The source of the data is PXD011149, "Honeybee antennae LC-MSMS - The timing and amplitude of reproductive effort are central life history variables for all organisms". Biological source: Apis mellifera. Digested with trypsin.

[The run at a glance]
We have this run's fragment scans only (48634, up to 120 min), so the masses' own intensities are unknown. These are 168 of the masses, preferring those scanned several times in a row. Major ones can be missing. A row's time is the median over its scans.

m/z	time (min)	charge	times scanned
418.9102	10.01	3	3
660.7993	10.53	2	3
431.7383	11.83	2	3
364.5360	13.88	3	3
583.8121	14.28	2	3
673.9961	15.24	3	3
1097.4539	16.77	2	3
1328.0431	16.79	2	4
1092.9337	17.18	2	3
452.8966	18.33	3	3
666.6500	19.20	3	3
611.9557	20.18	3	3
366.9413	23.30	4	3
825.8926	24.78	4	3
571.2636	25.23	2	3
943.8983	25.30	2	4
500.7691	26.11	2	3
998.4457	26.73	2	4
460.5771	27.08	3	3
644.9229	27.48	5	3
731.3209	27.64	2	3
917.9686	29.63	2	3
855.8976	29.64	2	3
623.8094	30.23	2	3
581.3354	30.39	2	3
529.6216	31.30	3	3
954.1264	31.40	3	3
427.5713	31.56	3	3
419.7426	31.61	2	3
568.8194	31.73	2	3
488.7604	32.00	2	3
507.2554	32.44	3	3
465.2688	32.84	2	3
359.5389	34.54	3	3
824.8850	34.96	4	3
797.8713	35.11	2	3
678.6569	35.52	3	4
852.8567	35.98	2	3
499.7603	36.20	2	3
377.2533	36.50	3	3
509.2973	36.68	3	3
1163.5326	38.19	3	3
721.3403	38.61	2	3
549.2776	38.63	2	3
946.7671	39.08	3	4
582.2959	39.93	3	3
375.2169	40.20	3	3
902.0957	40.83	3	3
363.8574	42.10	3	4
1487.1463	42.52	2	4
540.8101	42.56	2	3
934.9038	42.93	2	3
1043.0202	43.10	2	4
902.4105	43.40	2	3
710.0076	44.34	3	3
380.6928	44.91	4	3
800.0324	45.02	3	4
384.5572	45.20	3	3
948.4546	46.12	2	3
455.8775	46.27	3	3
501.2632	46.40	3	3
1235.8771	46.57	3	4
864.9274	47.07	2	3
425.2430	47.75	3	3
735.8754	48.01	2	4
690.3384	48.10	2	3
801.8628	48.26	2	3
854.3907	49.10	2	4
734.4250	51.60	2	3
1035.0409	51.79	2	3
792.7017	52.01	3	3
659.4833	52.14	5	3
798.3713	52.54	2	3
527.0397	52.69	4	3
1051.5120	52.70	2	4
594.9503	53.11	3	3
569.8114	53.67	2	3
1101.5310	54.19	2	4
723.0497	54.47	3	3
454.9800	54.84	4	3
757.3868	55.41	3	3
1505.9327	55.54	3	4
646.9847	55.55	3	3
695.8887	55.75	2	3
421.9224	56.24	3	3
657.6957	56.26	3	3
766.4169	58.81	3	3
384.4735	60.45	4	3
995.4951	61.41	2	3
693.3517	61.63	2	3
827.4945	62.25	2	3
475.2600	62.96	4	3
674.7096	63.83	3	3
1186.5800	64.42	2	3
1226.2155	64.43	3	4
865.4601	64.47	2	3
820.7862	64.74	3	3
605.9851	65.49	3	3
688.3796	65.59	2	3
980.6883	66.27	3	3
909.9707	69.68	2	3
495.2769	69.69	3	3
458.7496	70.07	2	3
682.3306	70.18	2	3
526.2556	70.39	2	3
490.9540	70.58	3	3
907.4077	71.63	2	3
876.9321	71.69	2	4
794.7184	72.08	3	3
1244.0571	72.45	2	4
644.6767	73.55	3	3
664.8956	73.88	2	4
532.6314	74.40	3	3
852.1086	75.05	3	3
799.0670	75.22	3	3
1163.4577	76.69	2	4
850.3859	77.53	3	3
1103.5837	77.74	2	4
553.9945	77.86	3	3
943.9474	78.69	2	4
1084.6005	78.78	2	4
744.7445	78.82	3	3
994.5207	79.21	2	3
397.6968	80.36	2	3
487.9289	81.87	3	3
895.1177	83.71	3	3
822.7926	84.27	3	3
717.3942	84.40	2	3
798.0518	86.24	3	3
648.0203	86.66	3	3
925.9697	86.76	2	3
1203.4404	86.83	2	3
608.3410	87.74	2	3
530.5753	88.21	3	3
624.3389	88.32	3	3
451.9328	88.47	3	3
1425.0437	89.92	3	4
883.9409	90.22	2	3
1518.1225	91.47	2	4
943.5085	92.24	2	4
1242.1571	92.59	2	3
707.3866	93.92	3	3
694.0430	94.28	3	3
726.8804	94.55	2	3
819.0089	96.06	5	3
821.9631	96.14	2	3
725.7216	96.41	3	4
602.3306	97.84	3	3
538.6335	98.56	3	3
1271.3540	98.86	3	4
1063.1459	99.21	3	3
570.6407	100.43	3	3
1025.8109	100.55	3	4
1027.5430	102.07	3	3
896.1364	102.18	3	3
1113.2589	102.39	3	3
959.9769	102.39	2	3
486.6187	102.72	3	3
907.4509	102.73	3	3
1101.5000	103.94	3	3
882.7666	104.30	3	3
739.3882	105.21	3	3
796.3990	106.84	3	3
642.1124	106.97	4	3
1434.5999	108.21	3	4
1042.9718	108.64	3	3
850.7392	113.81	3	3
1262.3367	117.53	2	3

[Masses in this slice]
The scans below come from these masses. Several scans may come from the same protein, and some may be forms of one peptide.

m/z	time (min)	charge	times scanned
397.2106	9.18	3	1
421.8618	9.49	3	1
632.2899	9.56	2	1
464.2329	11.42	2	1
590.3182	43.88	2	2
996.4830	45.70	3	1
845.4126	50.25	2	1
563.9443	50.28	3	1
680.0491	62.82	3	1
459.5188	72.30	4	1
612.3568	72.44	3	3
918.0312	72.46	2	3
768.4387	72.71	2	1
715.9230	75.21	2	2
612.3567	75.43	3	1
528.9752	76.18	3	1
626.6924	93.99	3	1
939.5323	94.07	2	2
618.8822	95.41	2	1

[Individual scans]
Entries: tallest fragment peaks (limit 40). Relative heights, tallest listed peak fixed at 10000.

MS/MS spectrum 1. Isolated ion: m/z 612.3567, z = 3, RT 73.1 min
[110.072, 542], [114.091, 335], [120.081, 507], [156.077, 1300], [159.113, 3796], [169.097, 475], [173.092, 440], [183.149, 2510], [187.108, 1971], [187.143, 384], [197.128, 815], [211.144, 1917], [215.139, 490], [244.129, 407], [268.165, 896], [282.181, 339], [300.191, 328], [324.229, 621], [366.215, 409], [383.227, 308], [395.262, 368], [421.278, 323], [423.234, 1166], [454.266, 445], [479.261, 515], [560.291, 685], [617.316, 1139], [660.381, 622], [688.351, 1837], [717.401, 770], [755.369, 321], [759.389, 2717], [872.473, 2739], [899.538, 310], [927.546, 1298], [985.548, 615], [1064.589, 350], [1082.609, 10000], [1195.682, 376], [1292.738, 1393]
Sequence: SVLTAAPLPLLAAGHGPLH
Match confidence: very strong
Not ruled out: none
Peaks accounted for: 1082.61 -> y11, 159.11 -> a2, 872.47 -> y9, 759.39 -> y8, 183.15 -> internal PL-CO, 187.11 -> b2, 211.14 -> internal PL, 688.35 -> y7, 1292.74 -> y13, 156.08 -> y1, 423.23 -> y4, 617.32 -> y6, 268.17 -> internal GPL, 197.13 -> internal LT-H2O, 560.29 -> y5, 324.23 -> internal LPL, 985.55 -> y10, 110.07 -> imm. H, 215.14 -> internal LT, 169.10 -> b2-H2O, 454.27 -> b5-H2O, 173.09 -> internal TA, 366.22 -> y3, 244.13 -> internal TAA, 187.14 -> internal LT-CO, 1195.68 -> y12, 395.26 -> internal PLLA, 282.18 -> b3-H2O, 300.19 -> b3, 421.28 -> internal PLPL, 383.23 -> b4-H2O

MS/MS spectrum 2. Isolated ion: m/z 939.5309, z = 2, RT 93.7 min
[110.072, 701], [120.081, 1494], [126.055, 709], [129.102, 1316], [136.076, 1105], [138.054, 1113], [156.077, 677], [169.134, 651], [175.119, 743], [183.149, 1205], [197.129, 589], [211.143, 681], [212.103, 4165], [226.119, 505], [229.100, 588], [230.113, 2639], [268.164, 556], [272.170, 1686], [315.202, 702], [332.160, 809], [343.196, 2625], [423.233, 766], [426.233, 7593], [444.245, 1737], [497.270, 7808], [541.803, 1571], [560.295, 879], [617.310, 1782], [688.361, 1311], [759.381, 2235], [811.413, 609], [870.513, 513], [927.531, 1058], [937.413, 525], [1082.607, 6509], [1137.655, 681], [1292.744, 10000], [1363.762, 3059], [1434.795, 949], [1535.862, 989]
Against scan 1, the neutral mass is about 43.00 Da heavier. Shared peaks include scan 1's y1, y4, y5, y6, y7, y8, y11 and y13. Moved by the same mass: that scan's b2 to 230.11, b3 to 343.20.
Sequence: [Carbamyl]-SVLTAAPLPLLAAGHGPLH
Match confidence: strong
Not ruled out: none
Peaks accounted for: 1292.74 -> y13, 497.27 -> b5-H2O, 426.23 -> b4-H2O, 1082.61 -> y11, 212.10 -> b2-H2O, 1363.76 -> y14, 230.11 -> b2, 343.20 -> b3, 759.38 -> y8, 617.31 -> y6, 444.25 -> b4, 541.80 -> y11 2+, 688.36 -> y7, 183.15 -> internal PL-CO, 1535.86 -> y16, 1434.80 -> y15, 560.30 -> y5, 423.23 -> y4, 315.20 -> a3, 110.07 -> imm. H, 211.14 -> internal PL, 156.08 -> y1, 268.16 -> internal GPL

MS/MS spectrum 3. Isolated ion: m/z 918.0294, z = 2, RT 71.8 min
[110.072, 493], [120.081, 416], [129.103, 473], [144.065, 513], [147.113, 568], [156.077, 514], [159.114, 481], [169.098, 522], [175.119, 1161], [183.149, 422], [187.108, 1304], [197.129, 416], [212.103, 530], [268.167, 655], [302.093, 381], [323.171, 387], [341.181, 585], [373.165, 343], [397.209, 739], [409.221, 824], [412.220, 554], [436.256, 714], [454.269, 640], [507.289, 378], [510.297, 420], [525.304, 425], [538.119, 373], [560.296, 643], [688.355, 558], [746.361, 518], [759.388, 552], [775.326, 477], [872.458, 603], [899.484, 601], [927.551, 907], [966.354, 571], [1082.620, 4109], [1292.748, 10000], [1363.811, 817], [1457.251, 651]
The same neutral mass as scan 1, in a different charge state. The peaks in common include scan 1's b2, y1, y5, y7, y8, y11 and y13.
Sequence: SVLTAAPLPLLAAGHGPLH
Match confidence: very strong
Not ruled out: none
Peaks accounted for: 1292.75 -> y13, 1082.62 -> y11, 187.11 -> b2, 268.17 -> internal GPL, 560.30 -> y5, 454.27 -> b5-H2O, 341.18 -> internal TAAP, 688.36 -> y7, 759.39 -> y8, 169.10 -> b2-H2O, 156.08 -> y1, 110.07 -> imm. H, 159.11 -> a2, 525.30 -> b6-H2O

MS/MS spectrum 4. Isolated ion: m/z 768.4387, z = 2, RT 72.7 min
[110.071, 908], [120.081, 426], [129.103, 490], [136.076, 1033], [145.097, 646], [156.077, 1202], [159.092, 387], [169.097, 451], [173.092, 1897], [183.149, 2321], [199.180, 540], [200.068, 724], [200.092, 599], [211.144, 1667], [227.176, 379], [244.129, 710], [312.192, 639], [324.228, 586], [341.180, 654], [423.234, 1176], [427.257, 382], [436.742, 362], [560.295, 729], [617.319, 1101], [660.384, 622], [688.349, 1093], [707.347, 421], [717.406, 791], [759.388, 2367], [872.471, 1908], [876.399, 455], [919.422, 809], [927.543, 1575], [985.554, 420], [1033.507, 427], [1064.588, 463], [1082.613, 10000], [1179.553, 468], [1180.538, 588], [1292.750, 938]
Relative to scan 3, this peptide measures about 299.18 Da lighter. Shared peaks include that scan's y1, y5, y7, y8, y11 and y13.
Sequence: TAAPLPLLAAGHGPLH
Match confidence: very strong
Not ruled out: none
Peaks accounted for: 1082.61 -> y11, 759.39 -> y8, 183.15 -> internal PL-CO, 872.47 -> y9, 173.09 -> b2, 211.14 -> internal PL, 156.08 -> y1, 423.23 -> y4, 617.32 -> y6, 688.35 -> y7, 1292.75 -> y13, 110.07 -> imm. H, 560.30 -> y5, 244.13 -> b3, 341.18 -> b4, 145.10 -> a2, 324.23 -> internal LPL, 199.18 -> internal LL-CO, 169.10 -> internal AP, 985.55 -> y10, 227.18 -> internal LL, 436.74 -> y9 2+

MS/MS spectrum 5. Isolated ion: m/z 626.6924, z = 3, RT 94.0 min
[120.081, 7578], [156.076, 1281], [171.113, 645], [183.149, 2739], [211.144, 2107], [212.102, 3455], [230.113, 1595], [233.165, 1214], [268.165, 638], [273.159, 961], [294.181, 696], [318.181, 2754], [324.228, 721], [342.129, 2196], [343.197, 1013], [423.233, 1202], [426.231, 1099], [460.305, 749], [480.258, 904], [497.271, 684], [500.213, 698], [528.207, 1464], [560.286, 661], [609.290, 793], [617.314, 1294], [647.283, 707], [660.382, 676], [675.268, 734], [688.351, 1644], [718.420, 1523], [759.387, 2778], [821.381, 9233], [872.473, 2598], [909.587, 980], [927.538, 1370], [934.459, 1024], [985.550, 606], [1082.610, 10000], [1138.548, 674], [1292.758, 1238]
The same neutral mass as scan 2, in a different charge state and at about the same time. Recurring here: scan 2's b2, b3, y1, y4, y6, y7, y8 and y11.
Sequence: [Carbamyl]-SVLTAAPLPLLAAGHGPLH
Match confidence: strong
Not ruled out: none
Peaks accounted for: 1082.61 -> y11, 212.10 -> b2-H2O, 759.39 -> y8, 183.15 -> internal PL-CO, 872.47 -> y9, 211.14 -> internal PL, 688.35 -> y7, 230.11 -> b2, 617.31 -> y6, 156.08 -> y1, 423.23 -> y4, 426.23 -> b4-H2O, 343.20 -> b3, 324.23 -> internal LPL, 497.27 -> b5-H2O, 268.17 -> internal GPL, 985.55 -> y10

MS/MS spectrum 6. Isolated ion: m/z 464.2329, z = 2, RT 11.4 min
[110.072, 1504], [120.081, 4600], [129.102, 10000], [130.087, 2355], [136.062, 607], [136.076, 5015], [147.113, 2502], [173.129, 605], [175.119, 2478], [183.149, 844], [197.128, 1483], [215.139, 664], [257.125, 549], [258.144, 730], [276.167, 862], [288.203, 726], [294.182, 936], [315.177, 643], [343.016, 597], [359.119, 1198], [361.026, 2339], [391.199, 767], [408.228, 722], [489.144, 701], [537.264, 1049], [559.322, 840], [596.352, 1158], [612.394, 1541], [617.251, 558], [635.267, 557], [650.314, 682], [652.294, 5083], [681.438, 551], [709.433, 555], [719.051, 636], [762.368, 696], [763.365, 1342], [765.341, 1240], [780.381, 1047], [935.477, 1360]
Sequence: FKDENFK
Match confidence: very strong
Not ruled out: none
Peaks accounted for: 129.10 -> y1-H2O, 652.29 -> y5, 120.08 -> imm. F, 147.11 -> y1, 130.09 -> y1-NH3, 763.37 -> y6-NH3, 359.12 -> internal DEN, 537.26 -> y4, 780.38 -> y6, 294.18 -> y2, 276.17 -> b2, 391.20 -> b3, 408.23 -> y3, 762.37 -> y6-H2O, 617.25 -> b5-NH3, 635.27 -> y5-NH3

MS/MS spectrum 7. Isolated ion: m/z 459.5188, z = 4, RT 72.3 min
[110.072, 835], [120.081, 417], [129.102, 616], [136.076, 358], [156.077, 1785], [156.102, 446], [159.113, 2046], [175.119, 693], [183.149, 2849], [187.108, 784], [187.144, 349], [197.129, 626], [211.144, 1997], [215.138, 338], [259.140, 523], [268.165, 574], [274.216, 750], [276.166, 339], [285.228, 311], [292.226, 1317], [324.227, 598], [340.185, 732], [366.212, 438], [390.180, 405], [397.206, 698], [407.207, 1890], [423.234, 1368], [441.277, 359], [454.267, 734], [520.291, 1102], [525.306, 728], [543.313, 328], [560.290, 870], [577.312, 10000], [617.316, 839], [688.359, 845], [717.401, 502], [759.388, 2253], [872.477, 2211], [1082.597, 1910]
Same neutral mass as scan 3, in a different charge state. Recurring here: scan 3's b2, y1, y5, y7, y8 and y11.
Sequence: SVLTAAPLPLLAAGHGPLH
Match confidence: very strong
Not ruled out: none
Peaks accounted for: 759.39 -> y8, 872.48 -> y9, 159.11 -> a2, 1082.60 -> y11, 156.08 -> y1, 423.23 -> y4, 560.29 -> y5, 688.36 -> y7, 617.32 -> y6, 110.07 -> imm. H, 187.11 -> b2, 454.27 -> b5-H2O, 525.31 -> b6-H2O, 324.23 -> internal LPL, 268.17 -> internal GPL, 366.21 -> y3, 543.31 -> b6

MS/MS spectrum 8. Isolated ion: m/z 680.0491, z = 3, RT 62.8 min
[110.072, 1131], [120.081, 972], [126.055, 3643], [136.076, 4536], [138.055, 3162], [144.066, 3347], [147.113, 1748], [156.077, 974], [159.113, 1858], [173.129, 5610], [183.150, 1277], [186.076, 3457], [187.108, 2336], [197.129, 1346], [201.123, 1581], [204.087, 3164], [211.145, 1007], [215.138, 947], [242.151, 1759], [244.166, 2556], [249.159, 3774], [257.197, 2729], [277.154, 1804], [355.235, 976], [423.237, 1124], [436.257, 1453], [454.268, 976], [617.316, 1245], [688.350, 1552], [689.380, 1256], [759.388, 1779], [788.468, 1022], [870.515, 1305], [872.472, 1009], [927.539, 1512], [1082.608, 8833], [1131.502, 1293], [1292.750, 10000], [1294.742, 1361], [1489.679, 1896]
Sequence: no reliable match

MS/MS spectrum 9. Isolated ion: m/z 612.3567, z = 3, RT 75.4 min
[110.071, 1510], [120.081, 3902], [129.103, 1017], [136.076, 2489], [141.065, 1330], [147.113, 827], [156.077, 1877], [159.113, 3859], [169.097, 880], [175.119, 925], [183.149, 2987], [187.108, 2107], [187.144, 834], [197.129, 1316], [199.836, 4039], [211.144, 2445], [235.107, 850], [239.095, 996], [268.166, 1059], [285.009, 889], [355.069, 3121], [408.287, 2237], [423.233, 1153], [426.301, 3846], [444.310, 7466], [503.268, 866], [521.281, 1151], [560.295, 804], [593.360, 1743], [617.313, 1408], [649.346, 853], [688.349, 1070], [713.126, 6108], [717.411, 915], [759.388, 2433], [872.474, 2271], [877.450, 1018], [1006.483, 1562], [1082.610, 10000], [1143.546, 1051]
Same precursor as scan 1, but 2 min later. Shared peaks include scan 1's y1, y4, y5, y6, y7, y8, y9 and y11.
Sequence: SVLTAAPLPLLAAGHGPLH
Match confidence: very strong
Not ruled out: none
Peaks accounted for: 1082.61 -> y11, 159.11 -> a2, 759.39 -> y8, 872.47 -> y9, 187.11 -> b2, 156.08 -> y1, 110.07 -> imm. H, 617.31 -> y6, 423.23 -> y4, 688.35 -> y7, 268.17 -> internal GPL, 169.10 -> b2-H2O, 560.30 -> y5
Further peaks fit a co-eluting peptide: ADFDQLHEDIQQAFR, 3+, precursor 611.62. Ions: 175.12 -> y1, 521.28 -> y4, 649.35 -> y5, 877.45 -> y7, 1143.55 -> y9

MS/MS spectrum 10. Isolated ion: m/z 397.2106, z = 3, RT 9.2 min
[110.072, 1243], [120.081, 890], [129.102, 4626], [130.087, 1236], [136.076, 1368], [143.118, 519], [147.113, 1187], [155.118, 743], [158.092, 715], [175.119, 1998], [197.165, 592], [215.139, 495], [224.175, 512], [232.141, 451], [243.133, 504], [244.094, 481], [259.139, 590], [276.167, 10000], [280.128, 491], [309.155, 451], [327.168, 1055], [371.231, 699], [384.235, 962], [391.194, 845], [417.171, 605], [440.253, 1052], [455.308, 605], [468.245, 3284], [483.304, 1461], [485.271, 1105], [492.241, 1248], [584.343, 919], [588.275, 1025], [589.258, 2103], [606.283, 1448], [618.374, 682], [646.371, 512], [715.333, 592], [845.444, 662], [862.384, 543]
Sequence: KIENVNTDTR
Match confidence: very strong
Not ruled out: none
Peaks accounted for: 276.17 -> y2, 468.25 -> b4-NH3, 589.26 -> y5-NH3, 175.12 -> y1, 606.28 -> y5, 492.24 -> y4, 485.27 -> b4, 588.28 -> y5-H2O, 584.34 -> b5, 391.19 -> y3, 158.09 -> y1-NH3, 371.23 -> b3, 259.14 -> y2-NH3, 224.18 -> b2-H2O, 243.13 -> internal IE, 215.14 -> internal IE-CO, 244.09 -> internal EN

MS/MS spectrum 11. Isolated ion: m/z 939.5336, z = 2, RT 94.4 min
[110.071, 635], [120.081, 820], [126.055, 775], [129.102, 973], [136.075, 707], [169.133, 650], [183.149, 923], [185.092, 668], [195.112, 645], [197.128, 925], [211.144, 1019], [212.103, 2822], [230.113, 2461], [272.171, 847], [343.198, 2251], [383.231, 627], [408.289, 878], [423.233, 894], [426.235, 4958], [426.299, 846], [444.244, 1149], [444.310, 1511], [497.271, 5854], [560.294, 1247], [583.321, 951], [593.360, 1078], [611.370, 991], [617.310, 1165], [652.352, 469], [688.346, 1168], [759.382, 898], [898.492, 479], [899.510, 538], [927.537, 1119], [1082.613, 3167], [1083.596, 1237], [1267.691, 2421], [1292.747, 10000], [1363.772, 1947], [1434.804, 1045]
The same neutral mass as scan 5, at another charge and at about the same time. The peaks in common include that scan's b2, b3, y4, y6, y7, y8 and y11.
Sequence: [Carbamyl]-SVLTAAPLPLLAAGHGPLH
Match confidence: strong
Not ruled out: none
Peaks accounted for: 1292.75 -> y13, 497.27 -> b5-H2O, 426.24 -> b4-H2O, 1082.61 -> y11, 212.10 -> b2-H2O, 230.11 -> b2, 343.20 -> b3, 1363.77 -> y14, 560.29 -> y5, 688.35 -> y7, 617.31 -> y6, 444.24 -> b4, 1434.80 -> y15, 211.14 -> internal PL, 183.15 -> internal PL-CO, 759.38 -> y8, 423.23 -> y4, 110.07 -> imm. H

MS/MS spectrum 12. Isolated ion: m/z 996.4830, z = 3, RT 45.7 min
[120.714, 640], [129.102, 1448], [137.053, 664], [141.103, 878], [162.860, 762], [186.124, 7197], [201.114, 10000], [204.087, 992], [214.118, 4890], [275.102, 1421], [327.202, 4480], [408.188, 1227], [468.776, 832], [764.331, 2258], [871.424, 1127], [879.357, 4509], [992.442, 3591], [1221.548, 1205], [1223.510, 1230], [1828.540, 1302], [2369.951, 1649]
Sequence: NVIINEEKQEIINNDTQIDNNQC[Carbamidomethyl]TK
Match confidence: strong
Not ruled out: none
Peaks accounted for: 186.12 -> a2, 214.12 -> b2, 879.36 -> y7, 327.20 -> b3, 992.44 -> y8, 764.33 -> y6, 129.10 -> y1-H2O, 408.19 -> y3, 1221.55 -> y10

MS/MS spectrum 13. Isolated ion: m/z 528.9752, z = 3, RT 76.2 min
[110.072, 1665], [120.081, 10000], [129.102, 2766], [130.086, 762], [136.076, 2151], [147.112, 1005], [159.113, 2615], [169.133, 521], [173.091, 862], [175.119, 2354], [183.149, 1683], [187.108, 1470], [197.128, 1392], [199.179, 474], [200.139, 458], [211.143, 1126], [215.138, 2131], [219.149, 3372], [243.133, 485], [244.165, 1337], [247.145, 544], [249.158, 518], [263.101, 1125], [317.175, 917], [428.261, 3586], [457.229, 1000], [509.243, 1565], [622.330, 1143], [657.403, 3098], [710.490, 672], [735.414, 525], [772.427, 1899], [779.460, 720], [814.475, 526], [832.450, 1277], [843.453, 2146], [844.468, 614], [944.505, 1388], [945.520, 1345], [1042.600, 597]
Against scan 3, this peptide measures about 250.14 Da lighter. Recurring here: scan 3's b2. Moved by the same mass: that scan's y8 to 509.24 (y6 here), y13 to 1042.60 (y11 here).
Sequence: SVLTAAPLPLLAAGHGP
Match confidence: strong
Not ruled out: none
Peaks accounted for: 159.11 -> a2, 110.07 -> imm. H, 509.24 -> y6, 187.11 -> b2, 622.33 -> y7, 173.09 -> y2, 1042.60 -> y11, 735.41 -> y8

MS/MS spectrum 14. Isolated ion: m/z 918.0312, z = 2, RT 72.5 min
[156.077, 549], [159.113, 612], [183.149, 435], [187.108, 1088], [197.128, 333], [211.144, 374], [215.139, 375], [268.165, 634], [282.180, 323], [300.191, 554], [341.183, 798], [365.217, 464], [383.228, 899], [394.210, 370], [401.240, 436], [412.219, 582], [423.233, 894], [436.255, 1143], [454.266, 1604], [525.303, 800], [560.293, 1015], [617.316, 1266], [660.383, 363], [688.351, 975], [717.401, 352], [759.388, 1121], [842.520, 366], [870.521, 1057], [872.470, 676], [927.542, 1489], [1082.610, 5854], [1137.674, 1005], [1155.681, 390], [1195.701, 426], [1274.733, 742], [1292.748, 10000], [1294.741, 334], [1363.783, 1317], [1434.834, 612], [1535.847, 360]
Same neutral mass as scan 1, in a different charge state. The peaks in common include that scan's y5, y6, y7, y8, y9, y11, y12 and y13.
Sequence: SVLTAAPLPLLAAGHGPLH
Match confidence: very strong
Not ruled out: none
Peaks accounted for: 1292.75 -> y13, 1082.61 -> y11, 454.27 -> b5-H2O, 1363.78 -> y14, 617.32 -> y6, 759.39 -> y8, 187.11 -> b2, 560.29 -> y5, 688.35 -> y7, 383.23 -> b4-H2O, 423.23 -> y4, 525.30 -> b6-H2O, 341.18 -> internal TAAP, 872.47 -> y9, 268.17 -> internal GPL, 159.11 -> a2, 300.19 -> b3, 156.08 -> y1, 401.24 -> b4, 183.15 -> internal PL-CO, 1195.70 -> y12, 215.14 -> internal LT, 211.14 -> internal PL, 197.13 -> internal LT-H2O, 282.18 -> b3-H2O

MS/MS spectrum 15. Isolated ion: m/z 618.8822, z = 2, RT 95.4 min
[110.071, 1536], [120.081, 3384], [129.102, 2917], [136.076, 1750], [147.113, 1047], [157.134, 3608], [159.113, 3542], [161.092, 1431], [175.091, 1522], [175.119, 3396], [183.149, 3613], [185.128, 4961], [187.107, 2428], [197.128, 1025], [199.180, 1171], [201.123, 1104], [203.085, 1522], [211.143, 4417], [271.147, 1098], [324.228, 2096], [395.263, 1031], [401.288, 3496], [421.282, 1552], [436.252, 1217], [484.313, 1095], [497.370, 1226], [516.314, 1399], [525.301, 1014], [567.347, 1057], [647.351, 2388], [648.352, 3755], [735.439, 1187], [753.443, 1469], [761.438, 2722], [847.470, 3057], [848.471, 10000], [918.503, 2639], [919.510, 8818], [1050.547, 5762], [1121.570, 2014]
Against scan 3, the neutral mass is about 598.29 Da lighter. Recurring here: scan 3's b2. Shifted by that mass: that scan's y8 to 161.09 (y2 here), y11 to 484.31 (y5 here).
Sequence: SVLTAAPLPLLAA
Match confidence: moderate
Not ruled out: none
Peaks accounted for: 159.11 -> a2, 187.11 -> b2, 753.44 -> b8, 161.09 -> y2, 735.44 -> b8-H2O, 484.31 -> y5, 525.30 -> b6-H2O

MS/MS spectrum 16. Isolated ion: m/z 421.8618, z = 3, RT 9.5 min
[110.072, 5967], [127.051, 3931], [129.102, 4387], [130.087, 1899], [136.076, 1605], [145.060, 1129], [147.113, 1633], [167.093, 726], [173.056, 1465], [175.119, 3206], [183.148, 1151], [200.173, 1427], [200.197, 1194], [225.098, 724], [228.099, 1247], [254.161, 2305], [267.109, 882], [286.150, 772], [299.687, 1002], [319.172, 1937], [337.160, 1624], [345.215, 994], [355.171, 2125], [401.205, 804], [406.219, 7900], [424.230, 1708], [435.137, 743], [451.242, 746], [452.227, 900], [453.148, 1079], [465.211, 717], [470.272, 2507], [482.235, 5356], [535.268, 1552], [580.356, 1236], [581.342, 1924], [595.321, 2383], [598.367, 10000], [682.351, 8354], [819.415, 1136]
Sequence: GDGTGGHSIYGSR
Match confidence: very strong
Not ruled out: none
Peaks accounted for: 682.35 -> y6, 110.07 -> imm. H, 482.24 -> y4, 175.12 -> y1, 595.32 -> y5, 319.17 -> y3, 136.08 -> imm. Y, 173.06 -> b2, 819.42 -> y7, 145.06 -> a2, 401.21 -> y7-H2O 2+, 465.21 -> y4-NH3

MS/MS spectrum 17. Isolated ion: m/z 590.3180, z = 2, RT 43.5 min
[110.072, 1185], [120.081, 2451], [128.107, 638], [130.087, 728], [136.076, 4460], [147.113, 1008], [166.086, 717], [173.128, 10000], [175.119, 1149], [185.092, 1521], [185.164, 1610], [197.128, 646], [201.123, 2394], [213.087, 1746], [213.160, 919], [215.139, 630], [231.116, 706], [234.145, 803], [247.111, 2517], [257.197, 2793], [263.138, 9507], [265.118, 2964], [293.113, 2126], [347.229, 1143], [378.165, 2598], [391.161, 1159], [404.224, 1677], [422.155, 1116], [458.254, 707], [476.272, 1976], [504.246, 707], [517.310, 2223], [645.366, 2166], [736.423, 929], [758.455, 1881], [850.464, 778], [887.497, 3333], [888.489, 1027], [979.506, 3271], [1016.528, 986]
Sequence: TVENFIELSK
Match confidence: very strong
Not ruled out: none
Peaks accounted for: 173.13 -> a2, 979.51 -> y8, 120.08 -> imm. F, 201.12 -> b2, 476.27 -> y4, 391.16 -> internal ENF, 347.23 -> y3, 147.11 -> y1, 736.42 -> y6, 234.15 -> y2, 850.46 -> y7, 130.09 -> y1-NH3, 458.25 -> y4-H2O, 504.25 -> internal ENFI

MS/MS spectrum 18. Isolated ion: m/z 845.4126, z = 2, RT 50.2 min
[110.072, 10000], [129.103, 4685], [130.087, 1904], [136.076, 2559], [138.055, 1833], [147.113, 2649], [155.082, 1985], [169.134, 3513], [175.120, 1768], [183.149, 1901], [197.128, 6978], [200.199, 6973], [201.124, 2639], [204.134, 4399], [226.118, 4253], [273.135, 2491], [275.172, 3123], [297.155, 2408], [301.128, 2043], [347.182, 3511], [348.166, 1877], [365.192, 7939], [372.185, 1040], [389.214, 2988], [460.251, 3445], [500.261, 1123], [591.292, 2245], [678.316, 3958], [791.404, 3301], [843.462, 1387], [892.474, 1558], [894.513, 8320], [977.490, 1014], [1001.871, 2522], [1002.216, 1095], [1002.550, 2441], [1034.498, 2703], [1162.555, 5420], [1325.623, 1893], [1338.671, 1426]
Sequence: LNHYGAGWLSMANAGK
Match confidence: very strong
Not ruled out: none
Peaks accounted for: 110.07 -> imm. H, 365.19 -> b3, 1162.56 -> y12, 129.10 -> y1-H2O, 204.13 -> y2, 678.32 -> y7, 347.18 -> b3-H2O, 460.25 -> y5, 791.40 -> y8, 275.17 -> y3, 389.21 -> y4, 1034.50 -> y10, 147.11 -> y1, 201.12 -> internal LS, 136.08 -> imm. Y, 273.14 -> internal HY-CO, 591.29 -> y6, 301.13 -> internal HY, 130.09 -> y1-NH3, 1325.62 -> y13, 348.17 -> b3-NH3, 372.19 -> y4-NH3, 977.49 -> y9

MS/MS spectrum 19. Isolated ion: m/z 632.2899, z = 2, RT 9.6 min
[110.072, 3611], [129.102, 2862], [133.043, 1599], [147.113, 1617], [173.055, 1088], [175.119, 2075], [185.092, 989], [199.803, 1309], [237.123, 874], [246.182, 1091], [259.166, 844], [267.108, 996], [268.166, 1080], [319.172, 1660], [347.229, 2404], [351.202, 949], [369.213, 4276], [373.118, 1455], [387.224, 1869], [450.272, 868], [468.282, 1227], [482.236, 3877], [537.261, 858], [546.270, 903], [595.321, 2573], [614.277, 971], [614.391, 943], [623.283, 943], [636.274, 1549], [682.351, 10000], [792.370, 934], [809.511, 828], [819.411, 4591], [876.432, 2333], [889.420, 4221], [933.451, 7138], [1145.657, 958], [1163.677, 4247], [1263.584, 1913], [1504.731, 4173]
Same neutral mass as scan 16, at another charge and at about the same time. Shared peaks include that scan's b2, y1, y3, y4, y5, y6 and y7.
Sequence: GDGTGGHSIYGSR
Match confidence: very strong
Not ruled out: none
Peaks accounted for: 682.35 -> y6, 933.45 -> y9, 819.41 -> y7, 482.24 -> y4, 110.07 -> imm. H, 595.32 -> y5, 876.43 -> y8, 175.12 -> y1, 319.17 -> y3, 173.06 -> b2, 623.28 -> prec-H2O 2+, 546.27 -> y11 2+, 537.26 -> y11-H2O 2+

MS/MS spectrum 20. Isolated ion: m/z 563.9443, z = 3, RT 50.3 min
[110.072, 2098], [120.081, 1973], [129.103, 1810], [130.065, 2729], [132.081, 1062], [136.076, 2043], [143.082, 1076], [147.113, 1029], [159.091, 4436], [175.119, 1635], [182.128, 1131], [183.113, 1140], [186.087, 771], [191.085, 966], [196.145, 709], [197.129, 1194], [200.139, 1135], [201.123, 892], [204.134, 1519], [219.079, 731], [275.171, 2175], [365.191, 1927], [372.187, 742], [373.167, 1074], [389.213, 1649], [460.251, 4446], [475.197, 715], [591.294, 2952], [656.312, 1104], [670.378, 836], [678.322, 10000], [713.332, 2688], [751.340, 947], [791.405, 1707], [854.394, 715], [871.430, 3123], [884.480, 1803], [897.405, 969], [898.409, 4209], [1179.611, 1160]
Same neutral mass as scan 18, in a different charge state and at about the same time. Shared peaks include scan 18's y1, y2, y3, y4, y5, y6, y7 and y8.
Sequence: LNHYGAGWLSMANAGK
Match confidence: very strong
Not ruled out: none
Peaks accounted for: 678.32 -> y7, 460.25 -> y5, 159.09 -> imm. W, 591.29 -> y6, 713.33 -> b7, 275.17 -> y3, 110.07 -> imm. H, 136.08 -> imm. Y, 365.19 -> b3, 129.10 -> y1-H2O, 791.41 -> y8, 389.21 -> y4, 204.13 -> y2, 183.11 -> internal LS-H2O, 200.14 -> a2, 656.31 -> b6, 147.11 -> y1, 191.09 -> internal SM-CO, 201.12 -> internal LS, 186.09 -> internal AN, 372.19 -> y4-NH3, 219.08 -> internal SM

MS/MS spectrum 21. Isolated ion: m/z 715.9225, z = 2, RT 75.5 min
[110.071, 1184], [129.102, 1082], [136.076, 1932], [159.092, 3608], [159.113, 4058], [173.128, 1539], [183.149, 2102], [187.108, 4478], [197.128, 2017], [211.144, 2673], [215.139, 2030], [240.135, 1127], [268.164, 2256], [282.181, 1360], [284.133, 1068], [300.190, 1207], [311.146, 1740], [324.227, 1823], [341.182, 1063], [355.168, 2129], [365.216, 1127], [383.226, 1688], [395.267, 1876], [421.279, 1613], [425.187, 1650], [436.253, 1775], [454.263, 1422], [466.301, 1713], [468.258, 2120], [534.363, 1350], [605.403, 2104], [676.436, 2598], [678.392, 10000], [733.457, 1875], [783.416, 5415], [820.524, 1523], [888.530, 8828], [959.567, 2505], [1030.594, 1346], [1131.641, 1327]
Relative to scan 13, the neutral mass is about 154.07 Da lighter. The peaks in common include scan 13's b2. Shifted by that mass: that scan's y6 to 355.17 (y4 here), y7 to 468.26 (y5 here), y11 to 888.53 (y9 here).
Sequence: SVLTAAPLPLLAAGH
Match confidence: very strong
Not ruled out: none
Peaks accounted for: 678.39 -> y7, 888.53 -> y9, 187.11 -> b2, 159.11 -> a2, 211.14 -> internal PL, 959.57 -> y10, 355.17 -> y4, 468.26 -> y5, 605.40 -> internal PLPLLA, 183.15 -> internal PL-CO, 215.14 -> internal LT, 197.13 -> internal LT-H2O, 395.27 -> internal PLLA, 324.23 -> internal LPL, 466.30 -> internal PLLAA, 383.23 -> b4-H2O, 421.28 -> internal PLPL, 454.26 -> b5-H2O, 282.18 -> b3-H2O, 534.36 -> internal PLPLL, 1030.59 -> y11, 1131.64 -> y12, 300.19 -> b3, 110.07 -> imm. H, 240.14 -> internal AAP, 284.13 -> y3, 341.18 -> internal TAAP

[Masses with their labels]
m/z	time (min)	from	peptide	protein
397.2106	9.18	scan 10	KIENVNTDTR	Ppib
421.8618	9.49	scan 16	GDGTGGHSIYGSR	Ppib
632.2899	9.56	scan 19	GDGTGGHSIYGSR	Ppib
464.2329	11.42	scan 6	FKDENFK	Ppib
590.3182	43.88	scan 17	TVENFIELSK	Ppib
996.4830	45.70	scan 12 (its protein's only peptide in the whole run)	NVIINEEKQEIINNDTQIDNNQC[Carbamidomethyl]TK	MATH and LRR domain-containing protein PFE0570w (A0A7M7GS72) (rests on one peptide)
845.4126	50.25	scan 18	LNHYGAGWLSMANAGK	Ppib
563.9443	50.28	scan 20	LNHYGAGWLSMANAGK	Ppib
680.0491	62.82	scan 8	unlabelled	-
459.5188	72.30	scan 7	SVLTAAPLPLLAAGHGPLH	Uncharacterized protein LOC107965367 (A0A7M7ILH5)
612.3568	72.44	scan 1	SVLTAAPLPLLAAGHGPLH	Uncharacterized protein LOC107965367 (A0A7M7ILH5)
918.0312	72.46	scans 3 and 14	SVLTAAPLPLLAAGHGPLH	Uncharacterized protein LOC107965367 (A0A7M7ILH5)
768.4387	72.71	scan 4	TAAPLPLLAAGHGPLH	Uncharacterized protein LOC107965367 (A0A7M7ILH5)
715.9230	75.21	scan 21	SVLTAAPLPLLAAGH	Uncharacterized protein LOC107965367 (A0A7M7ILH5)
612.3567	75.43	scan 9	SVLTAAPLPLLAAGHGPLH	Uncharacterized protein LOC107965367 (A0A7M7ILH5)
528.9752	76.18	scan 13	SVLTAAPLPLLAAGHGP	Uncharacterized protein LOC107965367 (A0A7M7ILH5)
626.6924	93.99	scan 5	[Carbamyl]-SVLTAAPLPLLAAGHGPLH	Uncharacterized protein LOC107965367 (A0A7M7ILH5)
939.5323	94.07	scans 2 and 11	[Carbamyl]-SVLTAAPLPLLAAGHGPLH	Uncharacterized protein LOC107965367 (A0A7M7ILH5)
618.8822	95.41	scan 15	SVLTAAPLPLLAA (uncertain)	Uncharacterized protein LOC107965367 (A0A7M7ILH5), if the peptide is right

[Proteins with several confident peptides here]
- Scans 1, 2, 3, 4, 5, 7, 9, 11, 13, 14 and 21: 4 peptides of Uncharacterized protein LOC107965367 (LOC107965367, A0A7M7ILH5). These scans cover residues 68-86 of its 86 residues. Scan 15 may belong here too.
- Scans 6, 10, 16, 17, 18, 19 and 20: 5 peptides of Peptidyl-prolyl cis-trans isomerase (Ppib, A0A7M6UEA8). These scans cover residues 58-67, 96-131 and 167-176 of its 206 residues.